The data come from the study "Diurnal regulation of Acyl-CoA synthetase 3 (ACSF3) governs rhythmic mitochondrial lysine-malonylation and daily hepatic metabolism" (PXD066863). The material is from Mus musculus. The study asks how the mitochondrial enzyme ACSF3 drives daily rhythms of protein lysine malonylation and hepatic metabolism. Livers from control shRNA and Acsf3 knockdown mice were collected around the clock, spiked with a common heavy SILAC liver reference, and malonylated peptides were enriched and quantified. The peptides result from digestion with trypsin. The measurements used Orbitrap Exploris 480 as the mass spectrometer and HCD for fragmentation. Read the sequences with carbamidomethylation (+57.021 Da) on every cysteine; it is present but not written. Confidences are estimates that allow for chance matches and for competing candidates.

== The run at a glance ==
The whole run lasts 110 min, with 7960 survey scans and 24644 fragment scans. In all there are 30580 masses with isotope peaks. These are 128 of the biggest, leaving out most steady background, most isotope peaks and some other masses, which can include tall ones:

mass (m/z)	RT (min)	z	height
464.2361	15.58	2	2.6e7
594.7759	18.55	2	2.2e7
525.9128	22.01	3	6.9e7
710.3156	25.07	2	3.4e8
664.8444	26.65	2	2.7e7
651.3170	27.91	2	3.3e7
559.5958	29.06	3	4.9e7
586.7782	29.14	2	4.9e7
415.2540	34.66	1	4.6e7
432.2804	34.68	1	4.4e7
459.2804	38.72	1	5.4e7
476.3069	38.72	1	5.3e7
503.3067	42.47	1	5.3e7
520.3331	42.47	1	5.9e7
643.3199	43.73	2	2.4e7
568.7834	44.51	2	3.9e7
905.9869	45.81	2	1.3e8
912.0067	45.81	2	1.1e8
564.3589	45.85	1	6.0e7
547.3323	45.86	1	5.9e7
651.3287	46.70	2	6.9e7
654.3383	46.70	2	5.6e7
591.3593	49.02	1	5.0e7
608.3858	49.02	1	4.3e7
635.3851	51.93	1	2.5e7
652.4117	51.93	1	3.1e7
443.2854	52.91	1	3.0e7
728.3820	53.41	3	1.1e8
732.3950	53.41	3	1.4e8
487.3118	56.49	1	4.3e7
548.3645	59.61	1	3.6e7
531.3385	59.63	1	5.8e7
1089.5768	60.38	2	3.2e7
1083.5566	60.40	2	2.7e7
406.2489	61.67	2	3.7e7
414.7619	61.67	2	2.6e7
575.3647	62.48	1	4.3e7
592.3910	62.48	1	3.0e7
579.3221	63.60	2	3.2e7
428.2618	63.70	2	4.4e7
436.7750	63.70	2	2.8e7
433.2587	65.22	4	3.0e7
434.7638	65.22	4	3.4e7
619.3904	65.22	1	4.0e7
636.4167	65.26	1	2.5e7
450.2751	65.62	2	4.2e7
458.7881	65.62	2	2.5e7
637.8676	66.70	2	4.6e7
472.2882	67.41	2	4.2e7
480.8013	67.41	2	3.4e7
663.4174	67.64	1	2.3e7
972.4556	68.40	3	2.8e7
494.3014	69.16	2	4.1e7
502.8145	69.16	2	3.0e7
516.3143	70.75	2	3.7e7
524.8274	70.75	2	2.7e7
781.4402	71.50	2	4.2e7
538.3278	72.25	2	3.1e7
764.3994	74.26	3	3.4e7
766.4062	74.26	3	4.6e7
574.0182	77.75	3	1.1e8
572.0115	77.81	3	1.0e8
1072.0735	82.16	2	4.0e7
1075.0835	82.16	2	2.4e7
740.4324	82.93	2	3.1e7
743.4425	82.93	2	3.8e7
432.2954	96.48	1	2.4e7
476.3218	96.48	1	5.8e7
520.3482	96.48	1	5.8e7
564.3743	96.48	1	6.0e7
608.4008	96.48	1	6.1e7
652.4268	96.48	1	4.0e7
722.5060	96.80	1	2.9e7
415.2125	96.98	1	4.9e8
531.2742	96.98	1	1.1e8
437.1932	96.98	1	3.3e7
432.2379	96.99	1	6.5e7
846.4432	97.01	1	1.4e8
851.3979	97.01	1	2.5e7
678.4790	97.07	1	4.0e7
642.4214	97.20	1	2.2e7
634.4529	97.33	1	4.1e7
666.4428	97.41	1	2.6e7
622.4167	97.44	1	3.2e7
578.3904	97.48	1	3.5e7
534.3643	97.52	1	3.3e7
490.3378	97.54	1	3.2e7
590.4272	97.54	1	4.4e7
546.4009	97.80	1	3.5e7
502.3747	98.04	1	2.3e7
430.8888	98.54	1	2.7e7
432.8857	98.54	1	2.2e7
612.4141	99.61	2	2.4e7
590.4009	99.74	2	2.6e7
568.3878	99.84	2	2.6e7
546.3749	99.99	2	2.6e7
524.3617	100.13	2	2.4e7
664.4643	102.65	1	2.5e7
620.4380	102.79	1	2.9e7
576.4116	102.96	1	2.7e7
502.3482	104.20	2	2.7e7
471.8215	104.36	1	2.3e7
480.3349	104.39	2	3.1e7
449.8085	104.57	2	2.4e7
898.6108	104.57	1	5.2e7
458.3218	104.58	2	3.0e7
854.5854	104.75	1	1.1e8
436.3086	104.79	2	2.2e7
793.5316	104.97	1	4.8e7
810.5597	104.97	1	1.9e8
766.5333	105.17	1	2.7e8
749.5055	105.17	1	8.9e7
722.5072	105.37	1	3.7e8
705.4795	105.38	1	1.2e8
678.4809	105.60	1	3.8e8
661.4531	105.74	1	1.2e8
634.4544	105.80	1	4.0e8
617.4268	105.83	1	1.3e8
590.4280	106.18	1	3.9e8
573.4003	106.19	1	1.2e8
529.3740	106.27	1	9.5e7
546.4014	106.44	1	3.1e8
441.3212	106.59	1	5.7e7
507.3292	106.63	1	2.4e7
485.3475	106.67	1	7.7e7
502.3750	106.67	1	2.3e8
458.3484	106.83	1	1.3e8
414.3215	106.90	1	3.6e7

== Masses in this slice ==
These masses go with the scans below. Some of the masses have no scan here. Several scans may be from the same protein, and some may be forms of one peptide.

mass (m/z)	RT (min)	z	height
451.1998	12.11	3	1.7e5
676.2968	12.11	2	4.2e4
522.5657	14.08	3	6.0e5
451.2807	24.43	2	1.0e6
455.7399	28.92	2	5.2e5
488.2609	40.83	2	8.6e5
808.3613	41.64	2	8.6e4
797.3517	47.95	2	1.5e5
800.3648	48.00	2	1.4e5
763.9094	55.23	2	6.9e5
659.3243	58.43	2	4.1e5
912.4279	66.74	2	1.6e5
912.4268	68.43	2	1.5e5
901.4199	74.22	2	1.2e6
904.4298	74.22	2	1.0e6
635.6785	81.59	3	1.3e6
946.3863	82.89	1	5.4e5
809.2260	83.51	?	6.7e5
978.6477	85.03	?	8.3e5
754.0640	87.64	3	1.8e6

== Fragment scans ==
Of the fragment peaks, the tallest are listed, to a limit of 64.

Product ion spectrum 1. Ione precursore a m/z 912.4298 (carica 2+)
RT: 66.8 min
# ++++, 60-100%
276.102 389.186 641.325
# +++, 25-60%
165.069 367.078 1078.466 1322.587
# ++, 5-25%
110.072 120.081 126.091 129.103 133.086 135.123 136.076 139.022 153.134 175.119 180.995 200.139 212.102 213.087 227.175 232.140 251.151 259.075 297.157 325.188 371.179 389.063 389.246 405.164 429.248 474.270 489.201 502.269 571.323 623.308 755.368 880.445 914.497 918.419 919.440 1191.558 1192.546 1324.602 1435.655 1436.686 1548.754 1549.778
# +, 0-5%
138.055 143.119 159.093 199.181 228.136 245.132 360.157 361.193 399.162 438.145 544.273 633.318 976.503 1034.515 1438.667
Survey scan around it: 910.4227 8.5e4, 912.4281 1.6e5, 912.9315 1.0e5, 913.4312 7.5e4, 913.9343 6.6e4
Peptide: M(+15.99)QLIMLCYNPDFEK(+6.02)
Conf.: 0.99
Source protein: Glutathione S-transferase Mu 1 (Gstm1, P10649)
Peak identities:
- 120.081: immonium F
- 135.123: y1-H2O
- 136.076: immonium Y
- 153.134: y1
- 199.181: int LI-CO
- 212.102: b2-CH4SO
- 213.087: int PD
- 227.175: int LI
- 245.132: int IM
- 259.075: b2-NH3
- 276.102: b2
- 325.188: b3-CH4SO
- 360.157: int PDF
- 361.193: a3
- 371.179: b3-H2O
- 389.186: b3
- 405.164: int MLC
- 429.248: y3
- 438.145: int CYN
- 489.201: int PDFE
- 502.269: b4
- 544.273: y4
- 623.308: y5-H2O
- 633.318: b5
- 641.325: y5
- 755.368: y6
- 918.419: y7
- 1078.466: y8
- 1191.558: y9
- 1322.587: y10
- 1435.655: y11
- 1548.754: y12

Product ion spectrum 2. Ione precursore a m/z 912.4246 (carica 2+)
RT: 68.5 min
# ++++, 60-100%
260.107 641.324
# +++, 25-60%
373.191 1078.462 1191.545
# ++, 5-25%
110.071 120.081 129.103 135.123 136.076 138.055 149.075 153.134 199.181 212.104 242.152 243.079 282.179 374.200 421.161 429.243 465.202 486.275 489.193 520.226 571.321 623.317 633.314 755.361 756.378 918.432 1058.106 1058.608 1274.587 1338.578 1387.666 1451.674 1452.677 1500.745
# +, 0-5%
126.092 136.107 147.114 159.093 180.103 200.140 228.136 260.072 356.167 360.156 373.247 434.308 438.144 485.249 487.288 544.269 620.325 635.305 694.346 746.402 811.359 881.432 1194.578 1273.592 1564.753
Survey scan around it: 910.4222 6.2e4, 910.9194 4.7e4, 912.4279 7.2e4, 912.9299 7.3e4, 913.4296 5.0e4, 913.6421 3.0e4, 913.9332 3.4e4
The same precursor as scan 1, but 2 min later. A modification may sit on another residue here, which would move the fragments between the two sites. Recurring here: that scan's y1, y3, y4, y5, y6, y7, y8 and y9.
Peptide: MQLIM(+15.99)LCYNPDFEK(+6.02)
Conf.: 0.99
Source protein: Glutathione S-transferase Mu 1 (Gstm1, P10649)
Peak identities:
- 120.081: immonium F
- 135.123: y1-H2O
- 136.076: immonium Y
- 136.107: y1-NH3
- 153.134: y1
- 212.104: int NP
- 242.152: int QL
- 243.079: b2-NH3
- 260.107: b2
- 282.179: y2
- 356.167: b3-NH3
- 360.156: int PDF
- 373.191: b3
- 421.161: int M(+15.99)LC
- 429.243: y3
- 438.144: int CYN
- 486.275: b4
- 544.269: y4
- 623.317: y5-H2O
- 633.314: b5
- 641.324: y5
- 746.402: b6
- 755.361: y6
- 918.432: y7
- 1078.462: y8
- 1191.545: y9
- 1274.587: y10-CH4SO
- 1338.578: y10
- 1387.666: y11-CH4SO
- 1451.674: y11
- 1452.677: y11 13C
- 1500.745: y12-CH4SO
- 1564.753: y12

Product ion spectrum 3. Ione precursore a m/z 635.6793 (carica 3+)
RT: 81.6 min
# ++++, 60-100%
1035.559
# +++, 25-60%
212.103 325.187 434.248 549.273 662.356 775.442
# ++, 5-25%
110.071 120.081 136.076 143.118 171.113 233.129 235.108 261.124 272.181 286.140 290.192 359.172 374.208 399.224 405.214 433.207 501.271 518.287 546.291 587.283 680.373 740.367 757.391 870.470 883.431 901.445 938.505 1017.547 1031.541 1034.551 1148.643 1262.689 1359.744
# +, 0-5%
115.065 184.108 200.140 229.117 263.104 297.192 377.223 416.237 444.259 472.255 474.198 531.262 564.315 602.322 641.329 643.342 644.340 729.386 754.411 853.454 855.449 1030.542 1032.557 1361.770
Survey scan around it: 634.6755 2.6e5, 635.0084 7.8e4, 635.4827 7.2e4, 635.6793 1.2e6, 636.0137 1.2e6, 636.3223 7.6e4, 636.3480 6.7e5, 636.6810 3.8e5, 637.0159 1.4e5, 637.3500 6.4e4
Peptide: LGLDFPNLPYLIDGSHK(+6.02)
Conf.: 0.99
Source protein: Glutathione S-transferase Mu 1 (Gstm1, P10649) (or a close relative)
Peak identities:
- 110.071: immonium H
- 120.081: immonium F
- 136.076: immonium Y
- 143.118: a2
- 171.113: b2
- 184.108: int PN-CO
- 212.103: int PN
- 229.117: int LD
- 233.129: int PY-CO
- 235.108: int DF-CO
- 261.124: int PY
- 263.104: int DF
- 272.181: y2-H2O
- 286.140: int GLD
- 290.192: y2
- 325.187: int PNL
- 359.172: int FPN
- 374.208: int LPY
- 377.223: y3
- 399.224: b4
- 416.237: y4-H2O
- 433.207: int GLDF
- 434.248: y4
- 472.255: int FPNL
- 474.198: int DFPN
- 518.287: y9^2
- 531.262: y5-H2O
- 546.291: b5
- 549.273: y5
- 602.322: int PYLID
- 643.342: b6
- 644.340: y6-H2O
- 662.356: y6
- 680.373: y12^2
- 740.367: b7-NH3
- 757.391: b7
- 775.442: y7
- 853.454: b8-NH3
- 870.470: b8
- 938.505: y8
- 1017.547: y9-H2O
- 1035.559: y9
- 1148.643: y10
- 1262.689: y11
- 1359.744: y12

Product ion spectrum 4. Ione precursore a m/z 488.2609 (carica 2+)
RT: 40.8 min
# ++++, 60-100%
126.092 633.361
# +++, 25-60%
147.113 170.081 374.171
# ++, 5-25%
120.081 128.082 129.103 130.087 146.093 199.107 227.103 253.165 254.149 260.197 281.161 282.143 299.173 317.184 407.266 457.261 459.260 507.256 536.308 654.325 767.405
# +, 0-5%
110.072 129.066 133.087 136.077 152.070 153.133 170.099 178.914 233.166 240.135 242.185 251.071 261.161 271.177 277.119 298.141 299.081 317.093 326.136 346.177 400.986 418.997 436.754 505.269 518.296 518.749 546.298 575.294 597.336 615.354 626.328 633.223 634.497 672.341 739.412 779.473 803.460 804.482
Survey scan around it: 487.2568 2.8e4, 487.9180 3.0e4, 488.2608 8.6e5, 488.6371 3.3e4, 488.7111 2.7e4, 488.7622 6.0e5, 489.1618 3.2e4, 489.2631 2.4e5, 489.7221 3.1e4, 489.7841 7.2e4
Peptide: QK(+86.00)PEFLK
Conf.: 0.99
Source protein: Glutathione S-transferase Mu 1 (Gstm1, P10649) (or a close relative)
Peak identities:
- 120.081: immonium F
- 129.103: y1-H2O
- 130.087: y1-NH3
- 147.113: y1
- 242.185: y2-H2O
- 260.197: y2
- 317.184: y5^2
- 326.136: b2-NH3
- 374.171: int PEF
- 407.266: y3
- 518.296: y4-H2O
- 536.308: y4
- 615.354: y5-H2O
- 633.361: y5

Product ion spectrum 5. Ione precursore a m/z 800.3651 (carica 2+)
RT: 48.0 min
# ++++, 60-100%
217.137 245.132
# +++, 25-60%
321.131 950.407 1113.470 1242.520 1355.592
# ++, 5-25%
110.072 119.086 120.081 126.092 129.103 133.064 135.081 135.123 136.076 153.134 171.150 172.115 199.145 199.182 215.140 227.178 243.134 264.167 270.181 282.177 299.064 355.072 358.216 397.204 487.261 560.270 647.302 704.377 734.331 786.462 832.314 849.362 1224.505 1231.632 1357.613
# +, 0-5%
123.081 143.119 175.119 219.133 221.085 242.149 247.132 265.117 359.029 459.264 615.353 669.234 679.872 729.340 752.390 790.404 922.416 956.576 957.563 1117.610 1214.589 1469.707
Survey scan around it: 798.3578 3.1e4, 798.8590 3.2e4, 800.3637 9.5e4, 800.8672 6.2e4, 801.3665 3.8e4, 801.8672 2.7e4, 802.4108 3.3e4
Peptide: MLLEYTDSSYDEK(+6.02)
Conf.: 0.99
Source protein: Glutathione S-transferase Mu 1 (Gstm1, P10649)
Peak identities:
- 135.123: y1-H2O
- 136.076: immonium Y
- 153.134: y1
- 199.182: int LL-CO
- 215.140: int LE-CO
- 217.137: a2
- 227.178: int LL
- 243.134: int LE
- 245.132: b2
- 264.167: y2-H2O
- 265.117: int YT
- 282.177: y2
- 358.216: b3
- 397.204: y3
- 459.264: a4
- 487.261: b4
- 560.270: y4
- 647.302: y5
- 734.331: y6
- 849.362: y7
- 950.407: y8
- 1113.470: y9
- 1224.505: y10-H2O
- 1242.520: y10
- 1355.592: y11

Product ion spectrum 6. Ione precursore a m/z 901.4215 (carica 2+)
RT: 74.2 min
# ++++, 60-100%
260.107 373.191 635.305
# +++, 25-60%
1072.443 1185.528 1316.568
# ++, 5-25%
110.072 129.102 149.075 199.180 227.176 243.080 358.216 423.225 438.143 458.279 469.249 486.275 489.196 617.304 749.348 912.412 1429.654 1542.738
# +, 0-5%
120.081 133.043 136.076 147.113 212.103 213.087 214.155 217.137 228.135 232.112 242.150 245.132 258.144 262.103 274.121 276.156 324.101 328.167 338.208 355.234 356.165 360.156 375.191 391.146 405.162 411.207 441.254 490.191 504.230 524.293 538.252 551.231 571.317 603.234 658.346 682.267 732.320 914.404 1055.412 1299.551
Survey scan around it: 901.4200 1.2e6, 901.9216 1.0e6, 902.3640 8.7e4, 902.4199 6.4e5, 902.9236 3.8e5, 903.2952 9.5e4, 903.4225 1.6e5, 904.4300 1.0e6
Relative to scan 2, this peptide measures about 22.01 Da lighter. The peaks in common include that scan's b2, b3 and b4. Shifted by that mass: scan 2's y10 to 1316.568, y11 to 1429.654, y12 to 1542.738.
Peptide: MQLIMLCYNPDFEK
Conf.: 0.99
Source protein: Glutathione S-transferase Mu 1 (Gstm1, P10649)
Peak identities:
- 120.081: immonium F
- 129.102: y1-H2O
- 133.043: immonium C(cam)
- 136.076: immonium Y
- 147.113: y1
- 199.180: int LI-CO
- 212.103: int NP
- 213.087: int PD
- 214.155: int QL-CO
- 217.137: int IM-CO
- 227.176: int LI
- 232.112: a2
- 242.150: int QL
- 243.080: b2-NH3
- 245.132: int IM
- 258.144: y2-H2O
- 260.107: b2
- 274.121: int LC
- 276.156: y2
- 324.101: int CY
- 355.234: int QLI
- 356.165: b3-NH3
- 358.216: int LIM
- 360.156: int PDF
- 373.191: b3
- 405.162: int MLC
- 423.225: y3
- 438.143: int CYN
- 458.279: a4
- 469.249: b4-NH3
- 486.275: b4
- 489.196: int PDFE
- 490.191: int YNPD
- 538.252: y4
- 551.231: int LCYN
- 635.305: y5
- 732.320: y6-NH3
- 749.348: y6
- 912.412: y7
- 1055.412: y8-NH3
- 1072.443: y8
- 1185.528: y9
- 1299.551: y10-NH3
- 1316.568: y10
- 1429.654: y11
- 1542.738: y12

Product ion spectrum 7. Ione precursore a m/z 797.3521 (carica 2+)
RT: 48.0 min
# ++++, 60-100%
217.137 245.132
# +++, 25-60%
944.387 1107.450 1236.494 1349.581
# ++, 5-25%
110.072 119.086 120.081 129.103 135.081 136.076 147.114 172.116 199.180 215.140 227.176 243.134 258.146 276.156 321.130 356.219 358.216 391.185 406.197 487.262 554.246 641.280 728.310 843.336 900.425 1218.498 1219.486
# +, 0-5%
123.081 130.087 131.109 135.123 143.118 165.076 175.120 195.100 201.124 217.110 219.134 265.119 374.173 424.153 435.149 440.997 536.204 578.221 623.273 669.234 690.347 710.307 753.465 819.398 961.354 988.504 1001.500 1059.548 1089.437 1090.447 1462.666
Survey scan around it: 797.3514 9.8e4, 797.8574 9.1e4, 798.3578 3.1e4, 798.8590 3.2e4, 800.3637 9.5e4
Against scan 5, the neutral mass is about 6.03 Da lighter. Recurring here: that scan's b2, b3 and b4. Shifted by that mass: scan 5's y2 to 276.156, y3 to 391.185, y4 to 554.246, y5 to 641.280, y6 to 728.310.
Peptide: MLLEYTDSSYDEK
Conf.: 0.99
Source protein: Glutathione S-transferase Mu 1 (Gstm1, P10649)
Peak identities:
- 129.103: y1-H2O
- 130.087: y1-NH3
- 136.076: immonium Y
- 147.114: y1
- 199.180: int LL-CO
- 215.140: int LE-CO
- 217.137: a2
- 227.176: int LL
- 243.134: int LE
- 245.132: b2
- 258.146: y2-H2O
- 265.119: int YT
- 276.156: y2
- 356.219: int LLE
- 358.216: b3
- 391.185: y3
- 406.197: int LEY
- 487.262: b4
- 554.246: y4
- 623.273: y5-H2O
- 641.280: y5
- 710.307: y6-H2O
- 728.310: y6
- 843.336: y7
- 944.387: y8
- 1089.437: y9-H2O
- 1090.447: y9-H2O 13C
- 1107.450: y9
- 1218.498: y10-H2O
- 1236.494: y10
- 1349.581: y11
- 1462.666: y12

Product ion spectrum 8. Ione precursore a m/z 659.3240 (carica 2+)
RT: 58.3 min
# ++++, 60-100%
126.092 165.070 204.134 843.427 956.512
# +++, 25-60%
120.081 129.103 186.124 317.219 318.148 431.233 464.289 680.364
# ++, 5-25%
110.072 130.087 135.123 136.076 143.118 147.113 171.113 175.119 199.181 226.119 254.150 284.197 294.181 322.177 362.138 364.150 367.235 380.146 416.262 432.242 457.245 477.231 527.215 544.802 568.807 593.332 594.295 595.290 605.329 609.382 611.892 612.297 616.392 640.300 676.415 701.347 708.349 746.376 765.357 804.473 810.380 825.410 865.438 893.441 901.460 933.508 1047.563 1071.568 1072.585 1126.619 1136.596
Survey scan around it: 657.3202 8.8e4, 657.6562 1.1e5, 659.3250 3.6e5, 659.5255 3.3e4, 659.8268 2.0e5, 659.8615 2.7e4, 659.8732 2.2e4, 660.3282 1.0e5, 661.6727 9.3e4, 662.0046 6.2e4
Peptide: M(+15.99)K(+86.00)LYSEFLGK
Conf.: 0.99
Source protein: Glutathione S-transferase Mu 1 (Gstm1, P10649) (or a close relative)
Peak identities:
- 120.081: immonium F
- 129.103: y1-H2O
- 130.087: y1-NH3
- 136.076: immonium Y
- 147.113: y1
- 186.124: y2-H2O
- 204.134: y2
- 317.219: y3
- 362.138: b2
- 364.150: int SEF
- 380.146: int YSE
- 464.289: y4
- 527.215: int YSEF
- 593.332: y5
- 680.364: y6
- 825.410: y7-H2O
- 843.427: y7
- 956.512: y8

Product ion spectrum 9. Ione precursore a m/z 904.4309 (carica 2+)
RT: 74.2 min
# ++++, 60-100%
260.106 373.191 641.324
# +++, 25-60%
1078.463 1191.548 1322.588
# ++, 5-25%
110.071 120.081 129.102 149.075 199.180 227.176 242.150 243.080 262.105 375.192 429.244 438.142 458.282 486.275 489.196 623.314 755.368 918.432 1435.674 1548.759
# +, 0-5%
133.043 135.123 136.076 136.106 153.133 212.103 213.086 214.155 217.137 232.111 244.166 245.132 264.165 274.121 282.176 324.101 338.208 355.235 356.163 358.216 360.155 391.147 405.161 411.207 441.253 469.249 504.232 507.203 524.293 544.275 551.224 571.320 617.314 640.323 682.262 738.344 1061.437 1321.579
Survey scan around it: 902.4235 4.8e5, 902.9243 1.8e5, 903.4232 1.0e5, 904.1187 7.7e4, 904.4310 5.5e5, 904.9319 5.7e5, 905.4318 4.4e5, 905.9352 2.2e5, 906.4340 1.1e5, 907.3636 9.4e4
Relative to scan 6, the neutral mass is about 6.02 Da heavier. Shared peaks include that scan's b2, b3 and b4. Moved by the same mass: scan 6's y1 to 153.133, y2 to 282.176, y3 to 429.244, y4 to 544.275, y5 to 641.324.
Peptide: MQLIMLCYNPDFEK(+6.02)
Conf.: 0.99
Source protein: Glutathione S-transferase Mu 1 (Gstm1, P10649)
Peak identities:
- 120.081: immonium F
- 133.043: immonium C(cam)
- 135.123: y1-H2O
- 136.076: immonium Y
- 136.106: y1-NH3
- 153.133: y1
- 199.180: int LI-CO
- 212.103: int NP
- 213.086: int PD
- 214.155: int QL-CO
- 217.137: int IM-CO
- 227.176: int LI
- 232.111: a2
- 242.150: int QL
- 243.080: b2-NH3
- 245.132: int IM
- 260.106: b2
- 264.165: y2-H2O
- 274.121: int LC
- 282.176: y2
- 324.101: int CY
- 355.235: int QLI
- 356.163: b3-NH3
- 358.216: int LIM
- 360.155: int PDF
- 373.191: b3
- 405.161: int MLC
- 429.244: y3
- 438.142: int CYN
- 458.282: a4
- 469.249: b4-NH3
- 486.275: b4
- 489.196: int PDFE
- 544.275: y4
- 617.314: b5
- 623.314: y5-H2O
- 641.324: y5
- 738.344: y6-NH3
- 755.368: y6
- 918.432: y7
- 1061.437: y8-NH3
- 1078.463: y8
- 1191.548: y9
- 1322.588: y10
- 1435.674: y11
- 1548.759: y12

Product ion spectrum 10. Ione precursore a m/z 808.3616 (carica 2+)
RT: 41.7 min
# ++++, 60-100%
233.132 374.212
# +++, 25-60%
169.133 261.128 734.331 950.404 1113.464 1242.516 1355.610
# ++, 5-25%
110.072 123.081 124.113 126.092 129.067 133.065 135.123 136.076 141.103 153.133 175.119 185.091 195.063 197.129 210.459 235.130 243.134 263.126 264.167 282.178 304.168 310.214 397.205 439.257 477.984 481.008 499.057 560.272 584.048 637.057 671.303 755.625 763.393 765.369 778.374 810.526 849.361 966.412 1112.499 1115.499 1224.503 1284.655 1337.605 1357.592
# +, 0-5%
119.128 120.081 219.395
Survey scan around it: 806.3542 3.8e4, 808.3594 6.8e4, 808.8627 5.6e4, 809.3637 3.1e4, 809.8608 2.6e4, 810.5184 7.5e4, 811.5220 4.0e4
Compared with scan 5, this peptide measures about 15.99 Da heavier. Shared peaks include scan 5's y3, y4, y6, y7, y8, y9, y10 and y11. Moved by the same mass: that scan's b2 to 261.128, b3 to 374.212.
Peptide: M(+15.99)LLEYTDSSYDEK(+6.02)
Conf.: 0.99
Source protein: Glutathione S-transferase Mu 1 (Gstm1, P10649)
Peak identities:
- 135.123: y1-H2O
- 136.076: immonium Y
- 153.133: y1
- 197.129: b2-CH4SO
- 233.132: a2
- 243.134: int LE
- 261.128: b2
- 264.167: y2-H2O
- 282.178: y2
- 310.214: b3-CH4SO
- 374.212: b3
- 397.205: y3
- 439.257: b4-CH4SO
- 560.272: y4
- 734.331: y6
- 849.361: y7
- 950.404: y8
- 1113.464: y9
- 1224.503: y10-H2O
- 1242.516: y10
- 1337.605: y11-H2O
- 1355.610: y11

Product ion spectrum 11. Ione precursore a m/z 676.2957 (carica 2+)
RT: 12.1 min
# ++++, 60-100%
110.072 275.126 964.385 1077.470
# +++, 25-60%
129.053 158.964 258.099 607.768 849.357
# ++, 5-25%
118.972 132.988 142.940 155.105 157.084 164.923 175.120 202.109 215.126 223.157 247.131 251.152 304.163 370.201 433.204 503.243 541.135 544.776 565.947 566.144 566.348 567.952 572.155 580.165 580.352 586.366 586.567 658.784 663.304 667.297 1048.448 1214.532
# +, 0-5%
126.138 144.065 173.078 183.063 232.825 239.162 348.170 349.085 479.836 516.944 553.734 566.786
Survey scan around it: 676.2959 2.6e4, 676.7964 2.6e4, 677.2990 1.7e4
Peptide: HHLDGETEEER
Conf.: 0.99
Source protein: Glutathione S-transferase Mu 1 (Gstm1, P10649)
Peak identities:
- 110.072: immonium H
- 175.120: y1
- 223.157: int HL-CO
- 247.131: a2
- 251.152: int HL
- 275.126: b2
- 304.163: y2
- 370.201: b3-H2O
- 433.204: y3
- 503.243: b4
- 607.768: y10^2
- 663.304: y5
- 667.297: precursor-H2O^2
- 849.357: y7
- 964.385: y8
- 1048.448: b9
- 1077.470: y9
- 1214.532: y10

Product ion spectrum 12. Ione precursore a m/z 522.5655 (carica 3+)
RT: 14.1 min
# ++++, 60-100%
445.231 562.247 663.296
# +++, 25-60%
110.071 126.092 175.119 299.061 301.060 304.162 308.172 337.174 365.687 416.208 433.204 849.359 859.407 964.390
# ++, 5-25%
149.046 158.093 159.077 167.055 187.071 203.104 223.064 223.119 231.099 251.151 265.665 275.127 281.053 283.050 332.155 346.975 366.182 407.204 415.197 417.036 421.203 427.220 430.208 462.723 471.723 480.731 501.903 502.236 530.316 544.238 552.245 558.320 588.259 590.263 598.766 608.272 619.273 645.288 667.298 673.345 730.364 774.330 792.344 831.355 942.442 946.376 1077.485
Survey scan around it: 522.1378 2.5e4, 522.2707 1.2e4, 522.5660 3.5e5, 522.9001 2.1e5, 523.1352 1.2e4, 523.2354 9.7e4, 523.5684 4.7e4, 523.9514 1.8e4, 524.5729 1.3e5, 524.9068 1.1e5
Against scan 11, the neutral mass is about 214.10 Da heavier. Shared peaks include that scan's y1, y2, y3, y5, y7 and y8.
Peptide: K(+86.00)HHLDGETEEER
Conf.: 0.99
Source protein: Glutathione S-transferase Mu 1 (Gstm1, P10649)
Peak identities:
- 110.071: immonium H
- 158.093: y1-NH3
- 159.077: int GE-CO
- 175.119: y1
- 187.071: int GE
- 203.104: int ET-CO
- 231.099: int ET
- 251.151: int HL
- 275.127: int HH
- 304.162: y2
- 332.155: y5^2
- 415.197: y3-H2O
- 433.204: y3
- 544.238: y4-H2O
- 562.247: y4
- 598.766: y10-H2O^2
- 645.288: y5-H2O
- 663.296: y5
- 667.298: y11-H2O^2
- 774.330: y6-H2O
- 792.344: y6
- 831.355: y7-H2O
- 849.359: y7
- 946.376: y8-H2O
- 964.390: y8

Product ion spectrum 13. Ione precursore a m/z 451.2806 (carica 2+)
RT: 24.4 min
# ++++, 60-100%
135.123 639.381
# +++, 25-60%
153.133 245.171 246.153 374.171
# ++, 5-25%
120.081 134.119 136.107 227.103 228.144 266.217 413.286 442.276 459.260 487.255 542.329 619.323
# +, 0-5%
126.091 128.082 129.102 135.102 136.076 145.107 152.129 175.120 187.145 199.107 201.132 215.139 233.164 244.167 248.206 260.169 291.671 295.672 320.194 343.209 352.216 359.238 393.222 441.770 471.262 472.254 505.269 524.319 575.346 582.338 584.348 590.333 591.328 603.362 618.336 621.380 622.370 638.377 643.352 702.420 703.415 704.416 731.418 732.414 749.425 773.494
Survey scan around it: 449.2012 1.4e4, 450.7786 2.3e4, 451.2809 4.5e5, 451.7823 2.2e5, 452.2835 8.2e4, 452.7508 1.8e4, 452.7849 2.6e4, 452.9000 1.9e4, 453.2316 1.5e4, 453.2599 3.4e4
Peptide: QK(+6.02)PEFLK(+6.02)
Conf.: 0.99
Source protein: Glutathione S-transferase Mu 1 (Gstm1, P10649) (or a close relative)
Peak identities:
- 120.081: immonium F
- 135.123: y1-H2O
- 136.107: y1-NH3
- 153.133: y1
- 199.107: int PE-CO
- 227.103: int PE
- 245.171: b2-H2O
- 246.153: b2-NH3
- 248.206: y2-H2O
- 266.217: y2
- 320.194: y5^2
- 343.209: b3-NH3
- 374.171: int PEF
- 413.286: y3
- 442.276: precursor-H2O^2
- 471.262: b4-H2O
- 472.254: b4-NH3
- 487.255: int PEFL
- 524.319: y4-H2O
- 542.329: y4
- 618.336: b5-H2O
- 619.323: b5-NH3
- 639.381: y5
- 731.418: b6-H2O
- 749.425: b6
- 773.494: y6

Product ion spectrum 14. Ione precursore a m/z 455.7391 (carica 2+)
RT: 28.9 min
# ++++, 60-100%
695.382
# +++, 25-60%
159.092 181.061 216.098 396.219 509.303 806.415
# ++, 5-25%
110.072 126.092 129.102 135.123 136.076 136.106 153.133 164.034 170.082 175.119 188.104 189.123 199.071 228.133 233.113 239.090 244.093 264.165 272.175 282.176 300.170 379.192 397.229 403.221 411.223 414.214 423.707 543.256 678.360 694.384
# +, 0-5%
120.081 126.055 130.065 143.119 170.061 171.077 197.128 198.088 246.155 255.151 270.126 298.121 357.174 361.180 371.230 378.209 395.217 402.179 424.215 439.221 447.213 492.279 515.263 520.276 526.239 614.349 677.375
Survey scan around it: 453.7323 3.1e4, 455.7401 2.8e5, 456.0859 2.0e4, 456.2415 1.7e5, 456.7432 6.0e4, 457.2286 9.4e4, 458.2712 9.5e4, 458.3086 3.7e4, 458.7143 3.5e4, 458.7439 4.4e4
Peptide: SQWLNEK(+6.02)
Conf.: 0.99
Source protein: Glutathione S-transferase Mu 1 (Gstm1, P10649) (or a close relative)
Peak identities:
- 135.123: y1-H2O
- 136.106: y1-NH3
- 153.133: y1
- 159.092: immonium W
- 188.104: a2
- 198.088: b2-H2O
- 199.071: b2-NH3
- 216.098: b2
- 228.133: int LN
- 244.093: int NE
- 264.165: y2-H2O
- 272.175: int WL-CO
- 282.176: y2
- 300.170: int WL
- 378.209: y3-H2O
- 379.192: y3-NH3
- 396.219: y3
- 402.179: b3
- 403.221: y6-H2O^2
- 414.214: int WLN
- 492.279: y4-NH3
- 509.303: y4
- 515.263: b4
- 543.256: int WLNE
- 677.375: y5-H2O
- 678.360: y5-NH3
- 695.382: y5
- 806.415: y6-NH3

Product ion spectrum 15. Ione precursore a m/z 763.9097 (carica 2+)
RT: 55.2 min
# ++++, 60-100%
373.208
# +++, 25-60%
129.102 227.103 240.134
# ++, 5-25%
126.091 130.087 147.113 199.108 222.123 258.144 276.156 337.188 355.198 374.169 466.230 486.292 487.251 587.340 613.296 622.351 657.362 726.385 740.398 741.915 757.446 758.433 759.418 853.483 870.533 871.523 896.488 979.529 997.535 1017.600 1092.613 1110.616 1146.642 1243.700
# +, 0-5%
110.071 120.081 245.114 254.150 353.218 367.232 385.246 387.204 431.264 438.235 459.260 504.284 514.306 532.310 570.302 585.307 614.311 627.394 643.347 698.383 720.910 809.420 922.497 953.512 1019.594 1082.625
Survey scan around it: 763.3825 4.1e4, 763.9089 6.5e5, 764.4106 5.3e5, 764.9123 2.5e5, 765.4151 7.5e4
Peptide: (-17.03)-QKPEFLK(+86.00)TIPEK
Conf.: 0.99
Source protein: Glutathione S-transferase Mu 1 (Gstm1, P10649)
Peak identities:
- 120.081: immonium F
- 129.102: y1-H2O
- 130.087: y1-NH3
- 147.113: y1
- 222.123: b2-H2O
- 240.134: b2
- 258.144: y2-H2O
- 276.156: y2
- 337.188: b3
- 355.198: y3-H2O
- 373.208: y3
- 374.169: int PEF
- 438.235: a4
- 466.230: b4
- 486.292: y4
- 585.307: a5
- 587.340: y5
- 613.296: b5
- 698.383: a6
- 726.385: b6

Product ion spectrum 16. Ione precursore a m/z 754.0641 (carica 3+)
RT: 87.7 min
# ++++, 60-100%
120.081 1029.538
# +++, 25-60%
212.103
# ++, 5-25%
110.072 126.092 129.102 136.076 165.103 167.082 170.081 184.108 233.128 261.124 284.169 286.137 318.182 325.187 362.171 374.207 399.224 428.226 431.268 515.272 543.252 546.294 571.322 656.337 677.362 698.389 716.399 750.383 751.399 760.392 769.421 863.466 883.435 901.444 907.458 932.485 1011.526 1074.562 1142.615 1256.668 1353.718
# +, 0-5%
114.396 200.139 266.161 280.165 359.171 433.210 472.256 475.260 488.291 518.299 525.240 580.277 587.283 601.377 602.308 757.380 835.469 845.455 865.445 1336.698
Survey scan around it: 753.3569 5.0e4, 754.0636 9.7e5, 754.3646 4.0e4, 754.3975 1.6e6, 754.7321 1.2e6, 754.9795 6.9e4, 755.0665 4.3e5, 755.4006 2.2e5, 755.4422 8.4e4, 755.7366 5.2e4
Peptide: FK(+86.00)LGLDFPNLPYLIDGSHK
Conf.: 0.99
Source protein: Glutathione S-transferase Mu 1 (Gstm1, P10649) (or a close relative)
Peak identities:
- 110.072: immonium H
- 120.081: immonium F
- 129.102: y1-H2O
- 136.076: immonium Y
- 184.108: int PN-CO
- 212.103: int PN
- 233.128: int PY-CO
- 261.124: int PY
- 266.161: y2-H2O
- 284.169: y2
- 325.187: int PNL
- 359.171: int FPN
- 362.171: b2
- 374.207: int LPY
- 399.224: int LGLD
- 428.226: y4
- 433.210: int GLDF
- 472.256: int FPNL
- 475.260: b3
- 515.272: y9^2
- 525.240: y5-H2O
- 543.252: y5
- 656.337: y6
- 677.362: y12^2
- 698.389: int PNLPYL
- 760.392: b6
- 769.421: y7
- 907.458: b7
- 932.485: y8
- 1011.526: y9-H2O
- 1029.538: y9
- 1142.615: y10
- 1256.668: y11
- 1336.698: y12-NH3
- 1353.718: y12

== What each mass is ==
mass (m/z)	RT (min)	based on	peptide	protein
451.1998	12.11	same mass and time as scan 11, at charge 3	HHLDGETEEER	Gstm1
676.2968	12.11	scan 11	HHLDGETEEER	Gstm1
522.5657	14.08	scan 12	K(+86.00)HHLDGETEEER	Gstm1
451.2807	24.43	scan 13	QK(+6.02)PEFLK(+6.02)	Gstm1 (or a close relative)
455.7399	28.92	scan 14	SQWLNEK(+6.02)	Gstm1 (or a close relative)
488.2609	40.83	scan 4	QK(+86.00)PEFLK	Gstm1 (or a close relative)
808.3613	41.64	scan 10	M(+15.99)LLEYTDSSYDEK(+6.02)	Gstm1
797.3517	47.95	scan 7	MLLEYTDSSYDEK	Gstm1
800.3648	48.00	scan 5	MLLEYTDSSYDEK(+6.02)	Gstm1
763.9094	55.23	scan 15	(-17.03)-QKPEFLK(+86.00)TIPEK	Gstm1
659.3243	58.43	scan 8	M(+15.99)K(+86.00)LYSEFLGK	Gstm1 (or a close relative)
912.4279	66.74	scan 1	M(+15.99)QLIMLCYNPDFEK(+6.02)	Gstm1
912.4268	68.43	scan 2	MQLIM(+15.99)LCYNPDFEK(+6.02)	Gstm1
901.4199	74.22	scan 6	MQLIMLCYNPDFEK	Gstm1
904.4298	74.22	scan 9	MQLIMLCYNPDFEK(+6.02)	Gstm1
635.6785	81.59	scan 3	LGLDFPNLPYLIDGSHK(+6.02)	Gstm1 (or a close relative)
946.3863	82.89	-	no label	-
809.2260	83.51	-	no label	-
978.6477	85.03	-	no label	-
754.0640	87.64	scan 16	FK(+86.00)LGLDFPNLPYLIDGSHK	Gstm1 (or a close relative)

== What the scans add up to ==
- Scans 1, 2, 3, 4, 5, 6, 7, 8, 9, 10, 11, 12, 13, 14, 15 and 16: 10 peptides of Glutathione S-transferase Mu 1 (Gstm1, P10649). These scans cover residues 19-31, 44-69, 83-94 and 109-144 of its 218 residues. 5 of the peptides could also come from a close relative.